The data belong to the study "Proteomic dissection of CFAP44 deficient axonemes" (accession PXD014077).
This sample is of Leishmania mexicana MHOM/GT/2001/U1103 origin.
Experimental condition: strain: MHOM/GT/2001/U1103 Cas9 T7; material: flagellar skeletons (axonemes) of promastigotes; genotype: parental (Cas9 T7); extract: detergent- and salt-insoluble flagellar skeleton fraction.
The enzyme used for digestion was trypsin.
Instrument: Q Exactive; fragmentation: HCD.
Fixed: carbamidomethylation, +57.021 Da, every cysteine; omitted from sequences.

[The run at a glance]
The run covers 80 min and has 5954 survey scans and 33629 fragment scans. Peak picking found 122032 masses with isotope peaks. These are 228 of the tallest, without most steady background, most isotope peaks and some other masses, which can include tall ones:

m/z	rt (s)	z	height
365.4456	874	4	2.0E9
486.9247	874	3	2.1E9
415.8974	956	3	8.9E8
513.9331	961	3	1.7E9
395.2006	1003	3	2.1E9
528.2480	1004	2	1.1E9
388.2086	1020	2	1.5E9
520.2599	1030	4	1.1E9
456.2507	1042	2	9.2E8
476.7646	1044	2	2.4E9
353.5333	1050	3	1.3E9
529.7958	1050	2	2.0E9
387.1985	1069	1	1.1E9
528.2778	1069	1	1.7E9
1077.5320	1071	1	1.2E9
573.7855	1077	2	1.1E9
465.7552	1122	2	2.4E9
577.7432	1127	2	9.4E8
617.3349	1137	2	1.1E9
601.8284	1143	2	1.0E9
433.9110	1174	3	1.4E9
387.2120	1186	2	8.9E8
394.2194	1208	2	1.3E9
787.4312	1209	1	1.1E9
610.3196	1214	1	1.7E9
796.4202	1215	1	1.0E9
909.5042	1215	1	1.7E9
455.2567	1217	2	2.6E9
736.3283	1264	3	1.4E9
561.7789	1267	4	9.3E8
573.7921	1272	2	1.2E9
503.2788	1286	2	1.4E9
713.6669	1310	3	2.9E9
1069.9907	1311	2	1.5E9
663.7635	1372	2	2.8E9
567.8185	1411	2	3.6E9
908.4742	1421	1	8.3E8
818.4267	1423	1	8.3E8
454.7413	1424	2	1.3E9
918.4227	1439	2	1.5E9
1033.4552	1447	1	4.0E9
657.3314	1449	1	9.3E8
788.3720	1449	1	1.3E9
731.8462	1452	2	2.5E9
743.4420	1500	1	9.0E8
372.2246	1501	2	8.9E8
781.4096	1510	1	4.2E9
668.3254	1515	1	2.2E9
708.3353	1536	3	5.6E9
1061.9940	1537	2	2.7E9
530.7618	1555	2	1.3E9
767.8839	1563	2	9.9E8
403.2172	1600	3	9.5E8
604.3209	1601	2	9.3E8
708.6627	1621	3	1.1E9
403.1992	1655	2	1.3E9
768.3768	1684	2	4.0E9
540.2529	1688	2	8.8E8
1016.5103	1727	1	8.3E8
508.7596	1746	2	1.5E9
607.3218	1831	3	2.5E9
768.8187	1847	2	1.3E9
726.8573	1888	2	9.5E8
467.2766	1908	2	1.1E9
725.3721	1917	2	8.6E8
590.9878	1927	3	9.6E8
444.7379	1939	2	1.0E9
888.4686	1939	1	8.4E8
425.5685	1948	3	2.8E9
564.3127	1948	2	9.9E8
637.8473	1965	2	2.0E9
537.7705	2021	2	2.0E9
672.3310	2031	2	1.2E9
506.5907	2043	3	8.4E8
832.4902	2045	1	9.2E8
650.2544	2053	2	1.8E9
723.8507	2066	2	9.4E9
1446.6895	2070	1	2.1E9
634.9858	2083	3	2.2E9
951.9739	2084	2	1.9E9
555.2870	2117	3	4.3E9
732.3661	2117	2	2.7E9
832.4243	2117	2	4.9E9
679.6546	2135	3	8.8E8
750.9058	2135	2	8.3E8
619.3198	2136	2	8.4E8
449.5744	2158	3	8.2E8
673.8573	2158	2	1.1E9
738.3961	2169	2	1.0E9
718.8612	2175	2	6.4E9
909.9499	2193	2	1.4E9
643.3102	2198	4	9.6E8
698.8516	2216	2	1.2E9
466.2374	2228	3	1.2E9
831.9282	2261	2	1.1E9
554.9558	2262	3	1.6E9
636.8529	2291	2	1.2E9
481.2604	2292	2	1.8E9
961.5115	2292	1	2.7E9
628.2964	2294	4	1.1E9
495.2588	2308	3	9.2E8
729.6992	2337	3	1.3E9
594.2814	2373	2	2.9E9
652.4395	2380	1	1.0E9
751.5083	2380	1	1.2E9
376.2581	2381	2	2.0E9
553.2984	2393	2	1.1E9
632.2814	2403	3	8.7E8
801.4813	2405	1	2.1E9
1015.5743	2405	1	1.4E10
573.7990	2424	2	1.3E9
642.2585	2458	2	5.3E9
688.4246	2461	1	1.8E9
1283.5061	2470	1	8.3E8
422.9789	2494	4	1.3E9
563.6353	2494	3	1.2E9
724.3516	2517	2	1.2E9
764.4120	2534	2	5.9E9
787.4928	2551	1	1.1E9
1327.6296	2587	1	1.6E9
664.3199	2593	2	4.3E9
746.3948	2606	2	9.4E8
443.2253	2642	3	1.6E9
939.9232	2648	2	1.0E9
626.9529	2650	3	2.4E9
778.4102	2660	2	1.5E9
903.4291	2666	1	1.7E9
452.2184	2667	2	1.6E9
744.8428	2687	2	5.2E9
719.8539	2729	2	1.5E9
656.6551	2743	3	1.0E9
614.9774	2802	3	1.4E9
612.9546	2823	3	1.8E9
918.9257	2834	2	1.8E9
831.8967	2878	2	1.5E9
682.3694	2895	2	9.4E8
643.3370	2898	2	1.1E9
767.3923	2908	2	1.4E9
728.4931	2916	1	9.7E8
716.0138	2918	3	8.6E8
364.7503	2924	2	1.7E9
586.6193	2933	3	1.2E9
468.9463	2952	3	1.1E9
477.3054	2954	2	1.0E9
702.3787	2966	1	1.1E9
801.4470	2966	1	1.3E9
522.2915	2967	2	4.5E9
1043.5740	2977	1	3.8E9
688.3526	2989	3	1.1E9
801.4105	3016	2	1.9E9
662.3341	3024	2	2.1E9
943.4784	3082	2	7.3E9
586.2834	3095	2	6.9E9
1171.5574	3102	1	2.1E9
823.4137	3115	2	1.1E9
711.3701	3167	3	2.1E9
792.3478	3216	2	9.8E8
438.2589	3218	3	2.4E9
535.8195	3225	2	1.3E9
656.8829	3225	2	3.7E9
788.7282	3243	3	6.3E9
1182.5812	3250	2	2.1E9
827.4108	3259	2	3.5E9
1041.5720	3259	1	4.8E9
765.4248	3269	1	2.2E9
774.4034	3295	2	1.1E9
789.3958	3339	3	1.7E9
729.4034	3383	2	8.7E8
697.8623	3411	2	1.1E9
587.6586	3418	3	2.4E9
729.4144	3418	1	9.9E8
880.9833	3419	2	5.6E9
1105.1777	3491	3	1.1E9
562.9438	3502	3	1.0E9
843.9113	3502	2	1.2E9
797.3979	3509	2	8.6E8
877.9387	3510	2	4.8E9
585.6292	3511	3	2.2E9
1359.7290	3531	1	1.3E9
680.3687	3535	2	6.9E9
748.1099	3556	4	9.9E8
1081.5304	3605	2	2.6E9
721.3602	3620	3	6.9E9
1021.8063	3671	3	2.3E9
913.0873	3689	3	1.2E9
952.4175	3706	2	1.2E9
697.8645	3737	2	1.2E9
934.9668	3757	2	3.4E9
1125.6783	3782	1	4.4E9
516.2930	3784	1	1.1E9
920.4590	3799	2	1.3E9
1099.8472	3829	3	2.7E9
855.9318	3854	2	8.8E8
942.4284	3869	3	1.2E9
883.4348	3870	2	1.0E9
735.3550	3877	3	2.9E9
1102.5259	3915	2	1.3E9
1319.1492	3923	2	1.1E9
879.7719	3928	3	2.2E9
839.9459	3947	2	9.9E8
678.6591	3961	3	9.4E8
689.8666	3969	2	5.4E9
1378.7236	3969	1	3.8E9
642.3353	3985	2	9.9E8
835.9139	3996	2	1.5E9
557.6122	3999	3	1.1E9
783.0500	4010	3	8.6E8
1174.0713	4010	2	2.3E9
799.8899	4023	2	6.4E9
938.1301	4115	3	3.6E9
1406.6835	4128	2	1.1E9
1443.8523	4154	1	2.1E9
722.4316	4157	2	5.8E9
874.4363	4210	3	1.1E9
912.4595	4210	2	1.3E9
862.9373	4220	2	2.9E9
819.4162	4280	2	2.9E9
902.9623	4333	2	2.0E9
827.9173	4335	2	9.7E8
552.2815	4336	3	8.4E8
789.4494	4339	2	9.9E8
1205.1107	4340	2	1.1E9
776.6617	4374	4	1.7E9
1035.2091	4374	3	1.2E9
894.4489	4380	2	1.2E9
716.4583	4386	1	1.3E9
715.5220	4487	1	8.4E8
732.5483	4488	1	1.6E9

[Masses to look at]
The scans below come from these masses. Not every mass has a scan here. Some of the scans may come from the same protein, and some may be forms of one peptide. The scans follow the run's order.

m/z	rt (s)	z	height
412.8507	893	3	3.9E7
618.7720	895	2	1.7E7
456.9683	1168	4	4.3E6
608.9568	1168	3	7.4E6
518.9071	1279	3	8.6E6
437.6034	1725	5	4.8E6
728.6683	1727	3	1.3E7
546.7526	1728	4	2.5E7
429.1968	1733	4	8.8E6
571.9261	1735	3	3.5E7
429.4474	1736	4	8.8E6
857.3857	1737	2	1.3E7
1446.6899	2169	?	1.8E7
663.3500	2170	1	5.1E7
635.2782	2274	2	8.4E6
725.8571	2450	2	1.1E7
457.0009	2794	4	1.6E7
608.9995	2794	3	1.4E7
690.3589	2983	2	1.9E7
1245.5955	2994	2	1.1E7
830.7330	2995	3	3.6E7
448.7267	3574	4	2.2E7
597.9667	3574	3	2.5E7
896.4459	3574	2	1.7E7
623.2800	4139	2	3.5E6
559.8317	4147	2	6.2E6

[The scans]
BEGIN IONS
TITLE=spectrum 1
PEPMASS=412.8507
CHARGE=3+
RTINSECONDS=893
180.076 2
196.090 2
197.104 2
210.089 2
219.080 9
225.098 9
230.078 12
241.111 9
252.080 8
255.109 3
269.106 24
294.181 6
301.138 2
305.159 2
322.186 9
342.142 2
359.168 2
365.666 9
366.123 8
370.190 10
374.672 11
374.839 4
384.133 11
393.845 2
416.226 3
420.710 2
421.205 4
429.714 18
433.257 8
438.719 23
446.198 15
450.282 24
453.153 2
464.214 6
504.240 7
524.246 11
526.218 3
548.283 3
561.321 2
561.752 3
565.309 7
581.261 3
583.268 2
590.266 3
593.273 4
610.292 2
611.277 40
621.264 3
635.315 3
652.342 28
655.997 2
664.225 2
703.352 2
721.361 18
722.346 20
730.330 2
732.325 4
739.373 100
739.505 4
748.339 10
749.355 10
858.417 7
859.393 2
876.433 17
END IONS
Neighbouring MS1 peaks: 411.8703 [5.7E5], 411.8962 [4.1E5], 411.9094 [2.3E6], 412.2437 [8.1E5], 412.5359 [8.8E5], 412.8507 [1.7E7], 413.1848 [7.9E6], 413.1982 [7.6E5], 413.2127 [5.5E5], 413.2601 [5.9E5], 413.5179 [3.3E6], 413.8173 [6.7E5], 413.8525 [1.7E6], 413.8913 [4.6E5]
Explained peaks: y2 (294.181); y3 (450.282); y4 (565.309); y5 (652.342); y6 (739.373); y6++ (370.190); y7 (876.433); y7++ (438.719); y8++ (504.240); y9++ (561.752); y9+++ (374.839); y10++ (590.266); y10+++ (393.845); b3 (230.078); y3-NH3 (433.257); y4-NH3 (548.283); y5-NH3 (635.315); y6-H2O (721.361); y6-NH3 (722.346); y7-H2O (858.417); y7-H2O++ (429.714); y10-H2O++ (581.261); internal HS-CO (197.104); internal HS (225.098); internal MH-CO (241.111); internal MH (269.106); internal SDR (359.168); internal DMH (384.133); internal SSDR (446.198)
Best candidate: GGDMHSSDRFK (99%)
Protein: Cytochrome c oxidase VIII (COX VIII) (LMXM_30_1570, E9B1V7)

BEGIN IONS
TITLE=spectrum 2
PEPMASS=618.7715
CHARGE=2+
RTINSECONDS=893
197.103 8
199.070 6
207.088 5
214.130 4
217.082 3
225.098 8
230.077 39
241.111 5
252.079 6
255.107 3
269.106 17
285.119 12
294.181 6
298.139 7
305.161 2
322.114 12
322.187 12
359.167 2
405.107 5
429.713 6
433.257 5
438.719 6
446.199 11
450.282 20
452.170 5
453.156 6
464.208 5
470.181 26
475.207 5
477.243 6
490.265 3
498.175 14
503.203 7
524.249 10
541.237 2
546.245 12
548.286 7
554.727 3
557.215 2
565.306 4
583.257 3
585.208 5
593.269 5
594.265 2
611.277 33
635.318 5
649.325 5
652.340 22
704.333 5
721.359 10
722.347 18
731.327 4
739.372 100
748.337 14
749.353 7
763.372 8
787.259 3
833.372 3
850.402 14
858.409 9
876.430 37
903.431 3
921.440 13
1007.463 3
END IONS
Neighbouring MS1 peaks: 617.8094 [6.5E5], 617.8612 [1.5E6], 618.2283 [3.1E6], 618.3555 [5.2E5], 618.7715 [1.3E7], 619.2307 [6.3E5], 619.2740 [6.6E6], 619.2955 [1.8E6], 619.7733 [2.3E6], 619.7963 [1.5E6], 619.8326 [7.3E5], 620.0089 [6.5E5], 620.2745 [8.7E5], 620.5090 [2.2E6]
The same neutral mass as scan 1, in a different charge state and at about the same time. Shared peaks include that scan's b3, y2, y3, y4, y5, y6, y7 and y7++.
Explained peaks: y2 (294.181); y3 (450.282); y4 (565.306); y5 (652.340); y6 (739.372); y7 (876.430); y7++ (438.719); y8 (1007.463); b3 (230.077); b5 (498.175); b6 (585.208); b8 (787.259); y3-NH3 (433.257); y4-NH3 (548.286); y5-NH3 (635.318); y6-H2O (721.359); y6-NH3 (722.347); y7-H2O++ (429.713); a5 (470.181); a6 (557.215); internal HS-CO (197.103); internal HS-H2O (207.088); internal HS (225.098); internal MH-CO (241.111); internal MH (269.106); internal SDR (359.167); internal SSDR (446.199)
Best candidate: GGDMHSSDRFK (99%)
Protein: Cytochrome c oxidase VIII (COX VIII) (LMXM_30_1570, E9B1V7)

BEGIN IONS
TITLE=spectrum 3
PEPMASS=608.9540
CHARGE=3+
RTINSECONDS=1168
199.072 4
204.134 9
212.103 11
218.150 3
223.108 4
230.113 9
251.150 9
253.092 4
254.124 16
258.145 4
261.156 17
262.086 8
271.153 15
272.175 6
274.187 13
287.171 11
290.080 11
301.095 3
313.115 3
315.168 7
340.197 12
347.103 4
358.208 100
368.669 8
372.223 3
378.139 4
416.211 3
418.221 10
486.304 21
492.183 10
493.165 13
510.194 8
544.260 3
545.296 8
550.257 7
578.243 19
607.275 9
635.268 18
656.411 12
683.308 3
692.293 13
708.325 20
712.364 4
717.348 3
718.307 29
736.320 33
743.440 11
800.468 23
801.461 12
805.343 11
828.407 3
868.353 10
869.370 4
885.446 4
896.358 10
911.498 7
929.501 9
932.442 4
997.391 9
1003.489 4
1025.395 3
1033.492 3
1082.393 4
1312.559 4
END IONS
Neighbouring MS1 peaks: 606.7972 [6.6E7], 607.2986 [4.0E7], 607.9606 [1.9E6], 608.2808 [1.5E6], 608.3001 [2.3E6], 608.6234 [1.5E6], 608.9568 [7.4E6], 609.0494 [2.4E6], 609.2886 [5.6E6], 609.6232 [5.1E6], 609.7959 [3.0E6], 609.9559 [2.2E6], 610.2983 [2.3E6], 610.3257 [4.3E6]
Explained peaks: y2 (204.134); y3 (261.156); y4 (358.208); y5 (486.304); y7 (656.411); y8 (743.440); y8++ (372.223); y9 (800.468); y10 (929.501); b2 (271.153); b3 (418.221); b4 (578.243); b5 (635.268); b6 (736.320); b6++ (368.669); b7 (896.358); b8 (1025.395); b9 (1082.393); y4-H2O (340.197); y10-H2O (911.498); b2-NH3 (254.124); b6-H2O (718.307); a4 (550.257); a5 (607.275); a6 (708.325); a7 (868.353); a8 (997.391); internal PGG (212.103); internal SGL (258.145); internal TC (262.086); internal CE (290.080); internal GSGL (315.168); internal CEG (347.103)
Best candidate: NRFCGTCEGSGLKPGGK (99%)
Protein: DnaJ protein (LMXM_21_0490, E9AV16)

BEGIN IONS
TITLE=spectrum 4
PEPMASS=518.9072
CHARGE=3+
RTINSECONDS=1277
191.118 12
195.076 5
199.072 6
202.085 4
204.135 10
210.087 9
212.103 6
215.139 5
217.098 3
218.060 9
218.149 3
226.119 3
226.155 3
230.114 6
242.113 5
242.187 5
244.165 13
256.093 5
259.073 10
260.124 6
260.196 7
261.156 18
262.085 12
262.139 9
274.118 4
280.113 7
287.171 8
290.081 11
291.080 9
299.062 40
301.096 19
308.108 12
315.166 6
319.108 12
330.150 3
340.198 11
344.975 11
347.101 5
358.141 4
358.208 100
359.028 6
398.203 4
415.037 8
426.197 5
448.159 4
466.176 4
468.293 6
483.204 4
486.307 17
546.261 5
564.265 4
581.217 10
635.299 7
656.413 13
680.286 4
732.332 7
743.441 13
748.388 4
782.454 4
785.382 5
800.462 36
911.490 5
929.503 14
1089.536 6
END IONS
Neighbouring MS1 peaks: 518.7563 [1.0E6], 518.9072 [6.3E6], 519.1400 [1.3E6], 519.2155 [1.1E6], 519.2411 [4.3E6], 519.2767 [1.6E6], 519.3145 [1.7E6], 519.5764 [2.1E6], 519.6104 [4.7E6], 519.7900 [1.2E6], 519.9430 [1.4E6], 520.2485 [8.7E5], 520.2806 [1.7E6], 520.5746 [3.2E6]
Compared with scan 3, the neutral mass is about 270.14 Da lighter. The peaks in common include scan 3's y2, y3, y4, y5, y7, y8, y9 and y10. Moved by the same mass: that scan's b4 to 308.108 (b2 here), b6 to 466.176 (b4 here).
Explained peaks: y2 (204.135); y3 (261.156); y4 (358.208); y5 (486.307); y7 (656.413); y8 (743.441); y9 (800.462); y10 (929.503); y11 (1089.536); b2 (308.108); b4 (466.176); y4-H2O (340.198); y9-H2O (782.454); y10-H2O (911.490); a2 (280.113); internal PGG (212.103); internal CG (218.060); internal KP (226.155); internal LK (242.187); internal TC (262.085); internal CE (290.081); internal CGT-H2O (301.096); internal GSGL (315.166); internal CGT (319.108); internal CEG (347.101)
Best candidate: FCGTCEGSGLKPGGK (99%)
Protein: DnaJ protein (LMXM_21_0490, E9AV16)

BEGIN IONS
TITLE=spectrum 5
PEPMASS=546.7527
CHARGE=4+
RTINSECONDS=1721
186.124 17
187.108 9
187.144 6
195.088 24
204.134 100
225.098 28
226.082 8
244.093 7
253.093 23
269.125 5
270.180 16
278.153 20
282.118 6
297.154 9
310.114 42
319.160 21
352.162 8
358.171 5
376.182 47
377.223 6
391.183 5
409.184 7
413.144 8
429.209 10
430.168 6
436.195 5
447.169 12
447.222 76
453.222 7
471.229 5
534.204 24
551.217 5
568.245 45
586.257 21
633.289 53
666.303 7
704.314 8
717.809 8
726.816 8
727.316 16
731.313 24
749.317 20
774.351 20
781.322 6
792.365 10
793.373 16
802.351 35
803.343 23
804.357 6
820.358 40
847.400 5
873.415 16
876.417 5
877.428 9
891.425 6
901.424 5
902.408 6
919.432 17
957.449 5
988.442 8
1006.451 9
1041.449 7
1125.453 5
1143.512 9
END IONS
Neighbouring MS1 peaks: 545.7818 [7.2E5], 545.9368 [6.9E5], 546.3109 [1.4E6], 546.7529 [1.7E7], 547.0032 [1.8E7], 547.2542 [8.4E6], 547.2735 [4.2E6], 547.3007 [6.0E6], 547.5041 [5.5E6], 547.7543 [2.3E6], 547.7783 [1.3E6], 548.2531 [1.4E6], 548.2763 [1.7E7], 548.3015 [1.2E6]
Explained peaks: y2 (204.134); y3 (319.160); y4 (376.182); y5 (447.222); y6 (633.289); y8 (847.400); b2 (244.093); b4 (471.229); b5 (586.257); b6 (749.317); b7 (820.358); b8 (919.432); b9 (1006.451); b10 (1143.512); b13++ (726.816); y2-H2O (186.124); y2-NH3 (187.108); y4-H2O (358.171); y5-H2O (429.209); b2-H2O (226.082); b4-H2O (453.222); b5-H2O (568.245); b6-H2O (731.313); b7-H2O (802.351); b7-NH3 (803.343); b8-H2O (901.424); b8-NH3 (902.408); b9-H2O (988.442); b13-H2O++ (717.809); a7 (792.365); internal HG (195.088); internal SH (225.098); internal HD (253.093); internal SHG (282.118); internal GHD (310.114); internal HDV (352.162); internal GHDV (409.184)
Best candidate: ENARDYAVSHGHDVWAGDGK (99%)
Protein: Cytochrome c oxidase VIII (COX VIII) (LMXM_30_1570, E9B1V7)

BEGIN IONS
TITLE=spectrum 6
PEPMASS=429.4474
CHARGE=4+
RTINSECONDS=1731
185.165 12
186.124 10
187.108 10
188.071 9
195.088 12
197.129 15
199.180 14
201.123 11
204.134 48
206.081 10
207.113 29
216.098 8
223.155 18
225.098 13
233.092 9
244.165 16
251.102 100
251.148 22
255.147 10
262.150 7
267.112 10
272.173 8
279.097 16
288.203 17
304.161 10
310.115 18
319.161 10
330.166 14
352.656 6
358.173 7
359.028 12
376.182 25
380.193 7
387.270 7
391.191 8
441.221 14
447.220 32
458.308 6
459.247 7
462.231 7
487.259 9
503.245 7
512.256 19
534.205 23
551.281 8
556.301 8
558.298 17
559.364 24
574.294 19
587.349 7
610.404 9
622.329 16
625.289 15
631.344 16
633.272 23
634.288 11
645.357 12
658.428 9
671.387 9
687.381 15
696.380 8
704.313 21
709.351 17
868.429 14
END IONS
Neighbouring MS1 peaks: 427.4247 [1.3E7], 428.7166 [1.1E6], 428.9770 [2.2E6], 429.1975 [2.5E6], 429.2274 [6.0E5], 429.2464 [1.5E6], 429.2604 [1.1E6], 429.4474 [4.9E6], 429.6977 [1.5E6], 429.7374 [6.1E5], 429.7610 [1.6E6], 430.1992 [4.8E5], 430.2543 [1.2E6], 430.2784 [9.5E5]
Explained peaks: y2 (204.134); y3 (319.161); y4 (376.182); y5 (447.220); b2 (279.097); y2-H2O (186.124); y2-NH3 (187.108); y4-H2O (358.173); a2 (251.102); internal GHD (310.115)
Best candidate: DYAVSHGHDVWAGDGK selected as M+1 (90%)
Protein: Cytochrome c oxidase VIII (COX VIII) (LMXM_30_1570, E9B1V7)

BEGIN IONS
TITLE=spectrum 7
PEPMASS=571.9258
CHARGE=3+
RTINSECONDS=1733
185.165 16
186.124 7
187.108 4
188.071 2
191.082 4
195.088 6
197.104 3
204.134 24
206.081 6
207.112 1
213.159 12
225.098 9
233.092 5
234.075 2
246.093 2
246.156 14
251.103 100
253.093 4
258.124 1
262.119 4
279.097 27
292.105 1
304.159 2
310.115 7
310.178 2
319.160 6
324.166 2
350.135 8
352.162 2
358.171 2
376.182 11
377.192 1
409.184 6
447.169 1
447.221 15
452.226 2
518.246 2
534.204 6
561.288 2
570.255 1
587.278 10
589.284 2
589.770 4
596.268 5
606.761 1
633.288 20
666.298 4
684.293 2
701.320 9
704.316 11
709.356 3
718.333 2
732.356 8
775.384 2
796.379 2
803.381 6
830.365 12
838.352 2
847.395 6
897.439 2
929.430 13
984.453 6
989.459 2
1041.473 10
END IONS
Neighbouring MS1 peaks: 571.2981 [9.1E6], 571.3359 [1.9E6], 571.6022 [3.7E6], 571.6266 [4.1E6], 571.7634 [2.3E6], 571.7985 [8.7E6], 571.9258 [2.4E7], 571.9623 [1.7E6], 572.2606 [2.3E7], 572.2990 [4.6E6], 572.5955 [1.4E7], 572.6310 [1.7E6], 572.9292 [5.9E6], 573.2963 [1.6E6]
Compared with scan 5, the neutral mass is about 470.23 Da lighter. Shared peaks include scan 5's y2, y3, y4, y5 and y8. Moved by the same mass: scan 5's b6 to 279.097 (b2 here), b7 to 350.135 (b3 here).
Explained peaks: y2 (204.134); y3 (319.160); y4 (376.182); y5 (447.221); y8 (847.395); y9 (984.453); y10 (1041.473); y11++ (589.770); y14++ (718.333); b2 (279.097); b3 (350.135); y2-H2O (186.124); y2-NH3 (187.108); y4-H2O (358.171); y8-NH3 (830.365); a2 (251.103); internal HG (195.088); internal SH-CO (197.104); internal SH (225.098); internal HD (253.093); internal WA (258.124); internal GHD (310.115); internal VSH (324.166); internal HDV (352.162); internal GHDV (409.184)
Best candidate: DYAVSHGHDVWAGDGK (99%)
Protein: Cytochrome c oxidase VIII (COX VIII) (LMXM_30_1570, E9B1V7)

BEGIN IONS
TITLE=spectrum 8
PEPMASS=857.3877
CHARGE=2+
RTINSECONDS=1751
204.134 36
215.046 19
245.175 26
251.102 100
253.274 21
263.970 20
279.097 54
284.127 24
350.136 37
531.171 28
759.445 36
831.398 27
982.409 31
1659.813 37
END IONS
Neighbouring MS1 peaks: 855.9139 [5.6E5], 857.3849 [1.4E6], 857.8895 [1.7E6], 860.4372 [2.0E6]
The same neutral mass as scan 7, in a different charge state and at about the same time. Recurring here: scan 7's b2, b3 and y2.
Explained peaks: y2 (204.134); b2 (279.097); b3 (350.136); b9 (982.409); a2 (251.102)
Best candidate: DYAVSHGHDVWAGDGK (90%)
Protein: Cytochrome c oxidase VIII (COX VIII) (LMXM_30_1570, E9B1V7)

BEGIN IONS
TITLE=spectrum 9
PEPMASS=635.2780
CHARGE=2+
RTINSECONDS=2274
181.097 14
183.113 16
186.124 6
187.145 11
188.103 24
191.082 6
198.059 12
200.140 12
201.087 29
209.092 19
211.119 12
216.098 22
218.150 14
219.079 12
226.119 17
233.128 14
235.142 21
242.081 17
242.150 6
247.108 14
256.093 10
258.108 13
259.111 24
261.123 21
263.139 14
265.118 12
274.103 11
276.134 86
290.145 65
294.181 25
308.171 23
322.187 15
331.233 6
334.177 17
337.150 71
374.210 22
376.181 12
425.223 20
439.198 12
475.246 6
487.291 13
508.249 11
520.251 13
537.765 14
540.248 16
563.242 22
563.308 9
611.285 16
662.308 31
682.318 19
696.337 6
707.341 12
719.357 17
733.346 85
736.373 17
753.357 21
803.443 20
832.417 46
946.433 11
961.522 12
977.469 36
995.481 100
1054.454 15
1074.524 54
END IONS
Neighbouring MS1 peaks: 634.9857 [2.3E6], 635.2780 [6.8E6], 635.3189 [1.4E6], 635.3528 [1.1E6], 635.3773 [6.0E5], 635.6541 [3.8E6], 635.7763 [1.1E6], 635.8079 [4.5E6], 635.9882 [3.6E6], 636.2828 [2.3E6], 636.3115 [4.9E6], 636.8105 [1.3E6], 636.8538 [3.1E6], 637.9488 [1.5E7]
Explained peaks: y2 (294.181); y3 (425.223); y4 (540.248); y5 (611.285); y6 (682.318); y7 (753.357); y10 (1054.454); b2 (216.098); b3-NH3 (256.093); a2 (188.103)
Best candidate: NTGDEAAADMFK (90%)
Protein: DnaJ protein (LMXM_21_0490, E9AV16)

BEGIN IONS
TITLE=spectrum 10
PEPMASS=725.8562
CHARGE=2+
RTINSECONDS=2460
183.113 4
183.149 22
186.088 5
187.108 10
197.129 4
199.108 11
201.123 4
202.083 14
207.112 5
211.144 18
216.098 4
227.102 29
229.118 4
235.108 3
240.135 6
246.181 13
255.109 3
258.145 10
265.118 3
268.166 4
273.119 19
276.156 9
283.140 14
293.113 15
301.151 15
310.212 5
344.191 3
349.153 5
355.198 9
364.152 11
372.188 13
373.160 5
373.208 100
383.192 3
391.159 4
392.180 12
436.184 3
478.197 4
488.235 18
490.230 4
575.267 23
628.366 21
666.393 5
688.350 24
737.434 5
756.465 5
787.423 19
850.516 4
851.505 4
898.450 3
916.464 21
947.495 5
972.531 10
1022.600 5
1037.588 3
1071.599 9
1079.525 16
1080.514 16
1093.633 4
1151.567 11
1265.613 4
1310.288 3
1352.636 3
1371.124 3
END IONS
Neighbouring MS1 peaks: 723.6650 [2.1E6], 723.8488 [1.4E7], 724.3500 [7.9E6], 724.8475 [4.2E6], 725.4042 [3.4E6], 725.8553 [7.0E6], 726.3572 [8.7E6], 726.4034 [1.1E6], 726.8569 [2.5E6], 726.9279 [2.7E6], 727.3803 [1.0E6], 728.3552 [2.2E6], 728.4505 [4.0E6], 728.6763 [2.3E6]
Explained peaks: y2 (276.156); y3 (373.208); y4 (488.235); y5 (575.267); y6 (688.350); y7 (787.423); y8 (916.464); y9 (1079.525); b2 (187.108); b3 (301.151); b4 (372.188); y2-H2O (258.145); y3-H2O (355.198); y8-H2O (898.450); b3-H2O (283.140); a4 (344.191); internal LS-H2O (183.113); internal NA (186.088); internal PE-CO (199.108); internal LS (201.123); internal SN (202.083); internal AY-CO (207.112); internal PE (227.102); internal EV (229.118); internal AY (235.108); internal SNA-H2O (255.109); internal YE-CO (265.118); internal SNA (273.119); internal YE (293.113); internal NAY (349.153); internal AYE (364.152); internal YEV (392.180); internal SNAY (436.184)
Best candidate: VSNAYEVLSDPEK (99%)
Protein: DnaJ protein (LMXM_21_0490, E9AV16)

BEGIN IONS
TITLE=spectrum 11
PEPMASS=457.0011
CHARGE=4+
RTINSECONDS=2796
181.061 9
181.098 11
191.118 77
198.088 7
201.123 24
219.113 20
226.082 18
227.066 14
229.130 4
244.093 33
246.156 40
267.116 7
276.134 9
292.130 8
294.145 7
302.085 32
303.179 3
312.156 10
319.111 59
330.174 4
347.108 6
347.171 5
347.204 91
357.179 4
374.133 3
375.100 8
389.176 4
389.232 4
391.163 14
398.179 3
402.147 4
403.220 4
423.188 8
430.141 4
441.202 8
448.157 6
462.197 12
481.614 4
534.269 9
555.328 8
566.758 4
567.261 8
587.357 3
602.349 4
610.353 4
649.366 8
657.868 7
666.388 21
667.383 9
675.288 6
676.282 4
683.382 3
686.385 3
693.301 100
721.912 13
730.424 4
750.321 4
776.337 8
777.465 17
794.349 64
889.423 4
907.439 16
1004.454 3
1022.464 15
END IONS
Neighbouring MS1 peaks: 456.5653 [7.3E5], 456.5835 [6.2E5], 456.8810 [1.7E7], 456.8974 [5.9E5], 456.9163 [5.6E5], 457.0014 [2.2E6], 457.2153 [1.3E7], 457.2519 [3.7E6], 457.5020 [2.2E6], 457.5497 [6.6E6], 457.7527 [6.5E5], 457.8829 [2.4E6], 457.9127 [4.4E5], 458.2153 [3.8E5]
Explained peaks: y6 (777.465); y6++ (389.232); y11++ (666.388); y12++ (730.424); y11-NH3++ (657.868); y12-NH3++ (721.912)
Best candidate: AMYQLGLRDPYRLTK (60%)
Protein: Cytochrome c oxidase VIII (COX VIII) (LMXM_30_1570, E9B1V7), if the peptide is right

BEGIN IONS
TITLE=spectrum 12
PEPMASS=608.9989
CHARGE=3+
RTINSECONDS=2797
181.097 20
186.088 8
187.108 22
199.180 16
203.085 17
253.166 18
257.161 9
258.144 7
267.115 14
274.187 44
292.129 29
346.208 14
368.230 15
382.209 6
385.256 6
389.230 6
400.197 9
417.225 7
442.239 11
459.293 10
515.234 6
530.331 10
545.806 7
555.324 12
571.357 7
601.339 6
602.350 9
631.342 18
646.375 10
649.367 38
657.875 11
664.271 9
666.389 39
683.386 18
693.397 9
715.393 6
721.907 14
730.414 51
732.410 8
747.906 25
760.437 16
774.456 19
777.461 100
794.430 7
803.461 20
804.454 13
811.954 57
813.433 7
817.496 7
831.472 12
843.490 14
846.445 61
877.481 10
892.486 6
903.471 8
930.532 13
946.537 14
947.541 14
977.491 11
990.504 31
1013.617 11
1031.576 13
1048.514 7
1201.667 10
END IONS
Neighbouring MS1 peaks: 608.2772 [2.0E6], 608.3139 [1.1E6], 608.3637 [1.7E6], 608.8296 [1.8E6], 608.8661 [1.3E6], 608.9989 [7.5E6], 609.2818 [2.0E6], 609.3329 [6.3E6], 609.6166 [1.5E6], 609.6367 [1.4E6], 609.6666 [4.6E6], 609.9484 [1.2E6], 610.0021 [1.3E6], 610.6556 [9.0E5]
Explained peaks: y6 (777.461); y6++ (389.230); y7 (892.486); y11++ (666.389); y12++ (730.414); y13++ (811.954); y14++ (877.481); b2 (203.085); b9 (1048.514); y6-NH3 (760.437); y8-NH3 (1031.576); y10-NH3 (1201.667); y10-NH3++ (601.339); y11-NH3++ (657.875); y12-NH3++ (721.907); internal PYR (417.225); internal GLRD (442.239)
Best candidate: AMYQLGLRDPYRLTK (90%)
Protein: Cytochrome c oxidase VIII (COX VIII) (LMXM_30_1570, E9B1V7)

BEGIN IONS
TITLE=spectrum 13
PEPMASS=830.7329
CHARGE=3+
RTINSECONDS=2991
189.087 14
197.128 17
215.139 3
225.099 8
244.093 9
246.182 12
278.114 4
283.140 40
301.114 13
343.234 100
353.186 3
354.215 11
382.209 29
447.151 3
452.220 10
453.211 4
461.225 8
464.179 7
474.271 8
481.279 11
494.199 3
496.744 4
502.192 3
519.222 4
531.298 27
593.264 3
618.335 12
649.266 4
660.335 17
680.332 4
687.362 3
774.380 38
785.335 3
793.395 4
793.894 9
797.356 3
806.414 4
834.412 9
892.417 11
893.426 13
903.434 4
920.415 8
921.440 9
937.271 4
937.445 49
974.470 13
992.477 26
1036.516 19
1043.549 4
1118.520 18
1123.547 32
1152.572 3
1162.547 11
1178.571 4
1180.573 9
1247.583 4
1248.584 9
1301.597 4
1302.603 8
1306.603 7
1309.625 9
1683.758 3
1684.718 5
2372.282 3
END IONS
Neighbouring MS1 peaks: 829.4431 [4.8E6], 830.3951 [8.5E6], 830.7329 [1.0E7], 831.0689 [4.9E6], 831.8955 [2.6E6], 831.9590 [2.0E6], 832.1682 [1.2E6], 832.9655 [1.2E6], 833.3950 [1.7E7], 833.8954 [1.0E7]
Explained peaks: y2 (246.182); y3 (343.234); y4 (474.271); y5 (531.298); y6 (660.335); y7 (774.380); y8 (937.445); y9 (1036.516); y10 (1123.547); y11 (1309.625); y15 (1683.758); b2 (189.087); b8 (806.414); b12 (1180.573); y8-NH3 (920.415); b5-H2O (453.211); b12-H2O (1162.547); a12 (1152.572); internal PV (197.128); internal HS (225.099); internal NE (244.093); internal YN (278.114); internal PGQ (283.140); internal NEG (301.114); internal PGQV (382.209); internal YNEG (464.179); internal PGQVV (481.279); internal PGQVVH (618.335)
Best candidate: TSPGQVVHSESAWSVYNEGMPVK selected as M+1 (99%)
Protein: DnaJ protein (LMXM_21_0490, E9AV16)

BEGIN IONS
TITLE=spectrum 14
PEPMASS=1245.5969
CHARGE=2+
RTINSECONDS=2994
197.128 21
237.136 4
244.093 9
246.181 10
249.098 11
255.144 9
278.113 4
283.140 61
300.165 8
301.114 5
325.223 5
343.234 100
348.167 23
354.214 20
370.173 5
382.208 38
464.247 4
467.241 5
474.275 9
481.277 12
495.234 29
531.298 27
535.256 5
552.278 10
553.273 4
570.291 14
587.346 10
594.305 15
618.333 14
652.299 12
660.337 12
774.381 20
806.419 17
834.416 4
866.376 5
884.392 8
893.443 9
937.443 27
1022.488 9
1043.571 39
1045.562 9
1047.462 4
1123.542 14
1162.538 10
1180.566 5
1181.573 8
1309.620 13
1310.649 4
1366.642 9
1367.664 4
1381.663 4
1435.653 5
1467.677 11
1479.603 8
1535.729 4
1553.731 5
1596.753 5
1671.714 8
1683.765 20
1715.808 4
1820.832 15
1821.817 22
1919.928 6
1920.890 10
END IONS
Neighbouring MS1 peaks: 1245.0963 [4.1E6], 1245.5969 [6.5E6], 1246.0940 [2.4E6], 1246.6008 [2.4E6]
Explained peaks: y2 (246.181); y3 (343.234); y4 (474.275); y5 (531.298); y6 (660.337); y7 (774.381); y8 (937.443); y10 (1123.542); y11 (1309.620); y13 (1467.677); y14 (1596.753); y15 (1683.765); y16 (1820.832); y17 (1919.928); b6 (570.291); b8 (806.419); b9 (893.443); b10 (1022.488); b12 (1180.566); b13 (1366.642); b16 (1715.808); y3-H2O (325.223); b6-H2O (552.278); b12-H2O (1162.538); b14-H2O (1435.653); b15-NH3 (1535.729); internal PV (197.128); internal VH (237.136); internal NE (244.093); internal YN (278.113); internal PGQ (283.140); internal NEG (301.114); internal SPGQ (370.173); internal PGQV (382.208); internal PGQVV (481.277); internal PGQVVH (618.333); b12 13C (1181.573)
Best candidate: TSPGQVVHSESAWSVYNEGMPVK selected as M+1 (99%)
Protein: DnaJ protein (LMXM_21_0490, E9AV16)

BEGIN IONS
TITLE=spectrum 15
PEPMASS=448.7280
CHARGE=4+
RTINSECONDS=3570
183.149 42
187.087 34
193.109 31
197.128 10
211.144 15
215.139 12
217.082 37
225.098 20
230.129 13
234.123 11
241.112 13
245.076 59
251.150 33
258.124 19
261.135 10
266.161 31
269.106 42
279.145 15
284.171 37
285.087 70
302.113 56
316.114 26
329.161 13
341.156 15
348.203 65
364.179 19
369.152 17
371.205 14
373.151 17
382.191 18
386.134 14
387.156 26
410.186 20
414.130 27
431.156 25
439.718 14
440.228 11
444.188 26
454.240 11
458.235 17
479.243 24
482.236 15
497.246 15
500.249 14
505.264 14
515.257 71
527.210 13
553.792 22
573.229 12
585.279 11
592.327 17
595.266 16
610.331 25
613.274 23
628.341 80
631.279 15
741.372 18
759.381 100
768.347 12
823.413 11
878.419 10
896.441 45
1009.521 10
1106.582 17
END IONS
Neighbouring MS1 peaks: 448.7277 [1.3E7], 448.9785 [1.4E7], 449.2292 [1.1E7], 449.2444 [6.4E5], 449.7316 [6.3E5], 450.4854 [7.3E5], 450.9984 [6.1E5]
Explained peaks: y2 (284.171); y3 (371.205); y4 (458.235); y5 (515.257); y6 (628.341); y7 (759.381); y9 (1009.521); y9++ (505.264); y10 (1106.582); y10++ (553.792); y11++ (610.331); b3 (329.161); b4 (444.188); b5 (573.229); y2-H2O (266.161); y4-H2O (440.228); y5-H2O (497.246); y7-H2O (741.372); y8-H2O++ (439.718); parent++ (896.441); internal PLH (348.203); internal GSSH (369.152); internal AWD (373.151); internal LHM (382.191); internal WDE (431.156); internal PLHM (479.243); internal PLHML (592.327)
Best candidate: AAWDEIPLHMLGSSHK (99%)
Protein: Cytochrome c oxidase VIII (COX VIII) (LMXM_30_1570, E9B1V7)

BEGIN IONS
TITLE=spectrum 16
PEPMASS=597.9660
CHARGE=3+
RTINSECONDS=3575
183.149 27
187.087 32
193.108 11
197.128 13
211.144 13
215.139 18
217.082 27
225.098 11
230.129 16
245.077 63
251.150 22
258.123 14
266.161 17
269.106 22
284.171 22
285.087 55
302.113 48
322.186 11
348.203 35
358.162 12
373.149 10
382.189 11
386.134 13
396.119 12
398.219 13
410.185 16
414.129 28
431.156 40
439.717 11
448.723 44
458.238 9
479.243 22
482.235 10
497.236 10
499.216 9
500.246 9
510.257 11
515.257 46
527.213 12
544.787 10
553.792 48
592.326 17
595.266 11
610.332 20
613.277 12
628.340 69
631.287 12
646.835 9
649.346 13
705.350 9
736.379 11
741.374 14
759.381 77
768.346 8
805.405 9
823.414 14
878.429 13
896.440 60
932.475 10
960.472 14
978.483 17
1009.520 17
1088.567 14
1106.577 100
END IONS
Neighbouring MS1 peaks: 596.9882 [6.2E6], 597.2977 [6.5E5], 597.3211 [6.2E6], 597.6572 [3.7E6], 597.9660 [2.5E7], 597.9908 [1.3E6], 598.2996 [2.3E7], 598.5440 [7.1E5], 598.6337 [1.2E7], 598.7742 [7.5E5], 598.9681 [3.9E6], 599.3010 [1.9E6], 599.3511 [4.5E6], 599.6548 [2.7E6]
Same neutral mass as scan 15, at another charge and at about the same time. Recurring here: scan 15's y4, y5, y6, y7, y9, y10, y10++ and y11++.
Explained peaks: y2 (284.171); y4 (458.238); y5 (515.257); y6 (628.340); y7 (759.381); y8++ (448.723); y9 (1009.520); y10 (1106.577); y10++ (553.792); y11++ (610.332); y2-H2O (266.161); y7-H2O (741.374); y8-H2O++ (439.717); y10-H2O (1088.567); y10-H2O++ (544.787); parent++ (896.440); internal IP-CO (183.149); internal IP (211.144); internal DE-CO (217.082); internal SH (225.098); internal AW-CO (230.129); internal DE (245.077); internal LH (251.150); internal AW (258.123); internal HM (269.106); internal WD (302.113); internal PLH (348.203); internal DEI (358.162); internal AWD (373.149); internal LHM (382.189); internal WDE (431.156); internal PLHM (479.243); internal PLHML (592.326); internal PLHMLG (649.346)
Best candidate: AAWDEIPLHMLGSSHK (99%)
Protein: Cytochrome c oxidase VIII (COX VIII) (LMXM_30_1570, E9B1V7)

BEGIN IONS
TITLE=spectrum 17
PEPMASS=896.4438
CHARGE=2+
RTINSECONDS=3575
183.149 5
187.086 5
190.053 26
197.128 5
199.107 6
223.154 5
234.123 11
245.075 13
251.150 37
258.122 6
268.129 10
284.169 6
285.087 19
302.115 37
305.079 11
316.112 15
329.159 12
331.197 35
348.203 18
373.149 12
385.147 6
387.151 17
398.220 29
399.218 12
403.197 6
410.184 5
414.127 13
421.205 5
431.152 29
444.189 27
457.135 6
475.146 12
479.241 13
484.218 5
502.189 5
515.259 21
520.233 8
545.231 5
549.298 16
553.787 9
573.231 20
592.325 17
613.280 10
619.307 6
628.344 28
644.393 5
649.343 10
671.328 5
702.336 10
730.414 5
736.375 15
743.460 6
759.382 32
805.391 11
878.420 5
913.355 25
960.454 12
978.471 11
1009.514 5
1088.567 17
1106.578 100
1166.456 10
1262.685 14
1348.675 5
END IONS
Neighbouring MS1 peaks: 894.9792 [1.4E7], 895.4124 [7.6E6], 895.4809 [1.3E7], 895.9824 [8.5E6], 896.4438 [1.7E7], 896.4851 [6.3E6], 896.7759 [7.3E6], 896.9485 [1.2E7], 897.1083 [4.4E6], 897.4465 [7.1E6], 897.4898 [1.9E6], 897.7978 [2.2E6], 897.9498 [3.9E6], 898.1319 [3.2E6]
Same neutral mass as scan 16, in a different charge state and at about the same time. Recurring here: that scan's y2, y5, y6, y7, y9, y10 and y10++.
Explained peaks: y2 (284.169); y5 (515.259); y6 (628.344); y7 (759.382); y9 (1009.514); y10 (1106.578); y10++ (553.787); b3 (329.159); b4 (444.189); b5 (573.231); y8-H2O (878.420); y10-H2O (1088.567); b13-H2O++ (702.336); internal PLH (348.203); internal AWD (373.149); internal PLHM (479.241); internal PLHML (592.325)
Best candidate: AAWDEIPLHMLGSSHK (99%)
Protein: Cytochrome c oxidase VIII (COX VIII) (LMXM_30_1570, E9B1V7)

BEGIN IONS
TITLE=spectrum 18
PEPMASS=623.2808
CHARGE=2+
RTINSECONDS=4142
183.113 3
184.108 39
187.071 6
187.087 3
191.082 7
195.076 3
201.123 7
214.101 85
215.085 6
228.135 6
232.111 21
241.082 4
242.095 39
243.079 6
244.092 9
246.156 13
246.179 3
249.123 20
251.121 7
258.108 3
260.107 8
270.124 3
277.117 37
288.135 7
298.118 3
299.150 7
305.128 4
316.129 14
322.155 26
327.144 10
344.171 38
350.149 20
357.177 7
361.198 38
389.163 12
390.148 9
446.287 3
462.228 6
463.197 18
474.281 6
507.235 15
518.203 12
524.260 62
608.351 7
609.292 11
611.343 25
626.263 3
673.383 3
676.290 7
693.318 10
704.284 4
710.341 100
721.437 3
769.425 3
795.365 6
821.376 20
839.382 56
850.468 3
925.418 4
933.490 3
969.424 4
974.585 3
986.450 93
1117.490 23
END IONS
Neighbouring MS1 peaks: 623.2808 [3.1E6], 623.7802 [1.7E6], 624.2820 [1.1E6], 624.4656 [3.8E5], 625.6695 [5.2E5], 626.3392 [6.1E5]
Explained peaks: y2 (361.198); y3 (524.260); y4 (710.341); y5 (839.382); y6 (986.450); y7 (1117.490); b2 (260.107); y2-NH3 (344.171); y3-NH3 (507.235); y4-NH3 (693.318); y5-H2O (821.376); y6-NH3 (969.424); b2-H2O (242.095); b2-NH3 (243.079); b3-H2O (389.163); b3-NH3 (390.148); b4-H2O (518.203); b5-H2O (704.284); a2 (232.111); internal FE-CO (249.123); internal FE (277.117); internal EW-CO (288.135); internal EW-H2O (298.118); internal EW (316.129); internal WY-CO (322.155); internal WY (350.149); internal FEW (463.197); internal FEWY (626.263)
Best candidate: QMFEWYWR (99%)
Protein: Cytochrome c oxidase VIII (COX VIII) (LMXM_30_1570, E9B1V7)

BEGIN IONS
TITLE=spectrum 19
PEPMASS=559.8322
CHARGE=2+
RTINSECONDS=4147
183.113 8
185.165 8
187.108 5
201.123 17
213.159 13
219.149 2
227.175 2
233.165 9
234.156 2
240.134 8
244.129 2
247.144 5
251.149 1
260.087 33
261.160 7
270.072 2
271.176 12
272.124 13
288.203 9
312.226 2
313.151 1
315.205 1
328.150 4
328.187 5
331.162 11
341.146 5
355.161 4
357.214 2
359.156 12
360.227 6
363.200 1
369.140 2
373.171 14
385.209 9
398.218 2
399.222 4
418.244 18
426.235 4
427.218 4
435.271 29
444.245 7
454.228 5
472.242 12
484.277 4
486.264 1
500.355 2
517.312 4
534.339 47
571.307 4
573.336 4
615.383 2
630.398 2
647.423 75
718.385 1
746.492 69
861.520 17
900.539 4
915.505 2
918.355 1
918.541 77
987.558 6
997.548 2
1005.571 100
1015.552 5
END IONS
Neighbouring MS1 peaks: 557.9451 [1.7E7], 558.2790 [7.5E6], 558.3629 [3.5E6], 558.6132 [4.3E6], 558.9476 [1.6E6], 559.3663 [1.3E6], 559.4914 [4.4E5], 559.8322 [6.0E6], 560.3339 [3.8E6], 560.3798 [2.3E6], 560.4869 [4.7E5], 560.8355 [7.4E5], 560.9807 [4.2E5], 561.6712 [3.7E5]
Explained peaks: y2 (288.203); y3 (435.271); y4 (534.339); y5 (647.423); y6 (746.492); y7 (861.520); y8 (918.541); y9 (1005.571); b2 (201.123); b4 (373.171); b5 (472.242); y2-NH3 (271.176); y3-NH3 (418.244); y4-NH3 (517.312); y5-NH3 (630.398); y9-H2O (987.558); b2-H2O (183.113); b3-H2O (240.134); b4-H2O (355.161); b5-H2O (454.228); a5 (444.245); internal VL-CO (185.165); internal VL (213.159); internal VF-CO (219.149); internal FL-CO (233.165); internal VF (247.144); internal SGD (260.087); internal FL (261.160); internal GDV (272.124); internal VLV (312.226); internal DVL (328.187); internal SGDV (359.156); internal LVF (360.227); internal GDVL (385.209)
Best candidate: LSGDVLVFLR (99%)
Protein: DnaJ protein (LMXM_21_0490, E9AV16)

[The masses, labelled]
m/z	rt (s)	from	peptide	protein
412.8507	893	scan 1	GGDMHSSDRFK	Cytochrome c oxidase VIII (COX VIII) (E9B1V7)
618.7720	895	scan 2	GGDMHSSDRFK	Cytochrome c oxidase VIII (COX VIII) (E9B1V7)
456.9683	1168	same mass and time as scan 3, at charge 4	NRFCGTCEGSGLKPGGK	DnaJ protein (E9AV16)
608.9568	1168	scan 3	NRFCGTCEGSGLKPGGK	DnaJ protein (E9AV16)
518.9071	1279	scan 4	FCGTCEGSGLKPGGK	DnaJ protein (E9AV16)
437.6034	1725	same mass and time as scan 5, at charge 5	ENARDYAVSHGHDVWAGDGK	Cytochrome c oxidase VIII (COX VIII) (E9B1V7)
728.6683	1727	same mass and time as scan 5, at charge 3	ENARDYAVSHGHDVWAGDGK	Cytochrome c oxidase VIII (COX VIII) (E9B1V7)
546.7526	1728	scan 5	ENARDYAVSHGHDVWAGDGK	Cytochrome c oxidase VIII (COX VIII) (E9B1V7)
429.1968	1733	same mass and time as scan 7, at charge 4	DYAVSHGHDVWAGDGK	Cytochrome c oxidase VIII (COX VIII) (E9B1V7)
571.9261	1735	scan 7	DYAVSHGHDVWAGDGK	Cytochrome c oxidase VIII (COX VIII) (E9B1V7)
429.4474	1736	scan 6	DYAVSHGHDVWAGDGK selected as M+1	Cytochrome c oxidase VIII (COX VIII) (E9B1V7)
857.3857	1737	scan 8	DYAVSHGHDVWAGDGK	Cytochrome c oxidase VIII (COX VIII) (E9B1V7)
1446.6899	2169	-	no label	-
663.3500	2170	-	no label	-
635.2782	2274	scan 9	NTGDEAAADMFK	DnaJ protein (E9AV16)
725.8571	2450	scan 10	VSNAYEVLSDPEK	DnaJ protein (E9AV16)
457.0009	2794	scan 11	AMYQLGLRDPYRLTK (uncertain)	Cytochrome c oxidase VIII (COX VIII) (E9B1V7), if the peptide is right
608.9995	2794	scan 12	AMYQLGLRDPYRLTK	Cytochrome c oxidase VIII (COX VIII) (E9B1V7)
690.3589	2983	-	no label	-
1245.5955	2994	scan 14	TSPGQVVHSESAWSVYNEGMPVK selected as M+1	DnaJ protein (E9AV16)
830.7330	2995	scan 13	TSPGQVVHSESAWSVYNEGMPVK selected as M+1	DnaJ protein (E9AV16)
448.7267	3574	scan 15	AAWDEIPLHMLGSSHK	Cytochrome c oxidase VIII (COX VIII) (E9B1V7)
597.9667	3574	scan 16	AAWDEIPLHMLGSSHK	Cytochrome c oxidase VIII (COX VIII) (E9B1V7)
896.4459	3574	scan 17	AAWDEIPLHMLGSSHK	Cytochrome c oxidase VIII (COX VIII) (E9B1V7)
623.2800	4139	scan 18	QMFEWYWR	Cytochrome c oxidase VIII (COX VIII) (E9B1V7)
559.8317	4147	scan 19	LSGDVLVFLR	DnaJ protein (E9AV16)

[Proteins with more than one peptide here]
- Scans 1, 2, 5, 6, 7, 8, 12, 15, 16, 17 and 18: 6 peptides of Cytochrome c oxidase VIII (COX VIII) (LMXM_30_1570, E9B1V7). These scans cover residues 28-77 and 118-137 of its 157 residues. Scan 11 may belong here too.
- Scans 3, 4, 9, 10, 13, 14 and 19: 6 peptides of DnaJ protein (LMXM_21_0490, E9AV16). These scans cover residues 38-49, 51-63, 135-151, 241-250 and 295-317 of its 450 residues.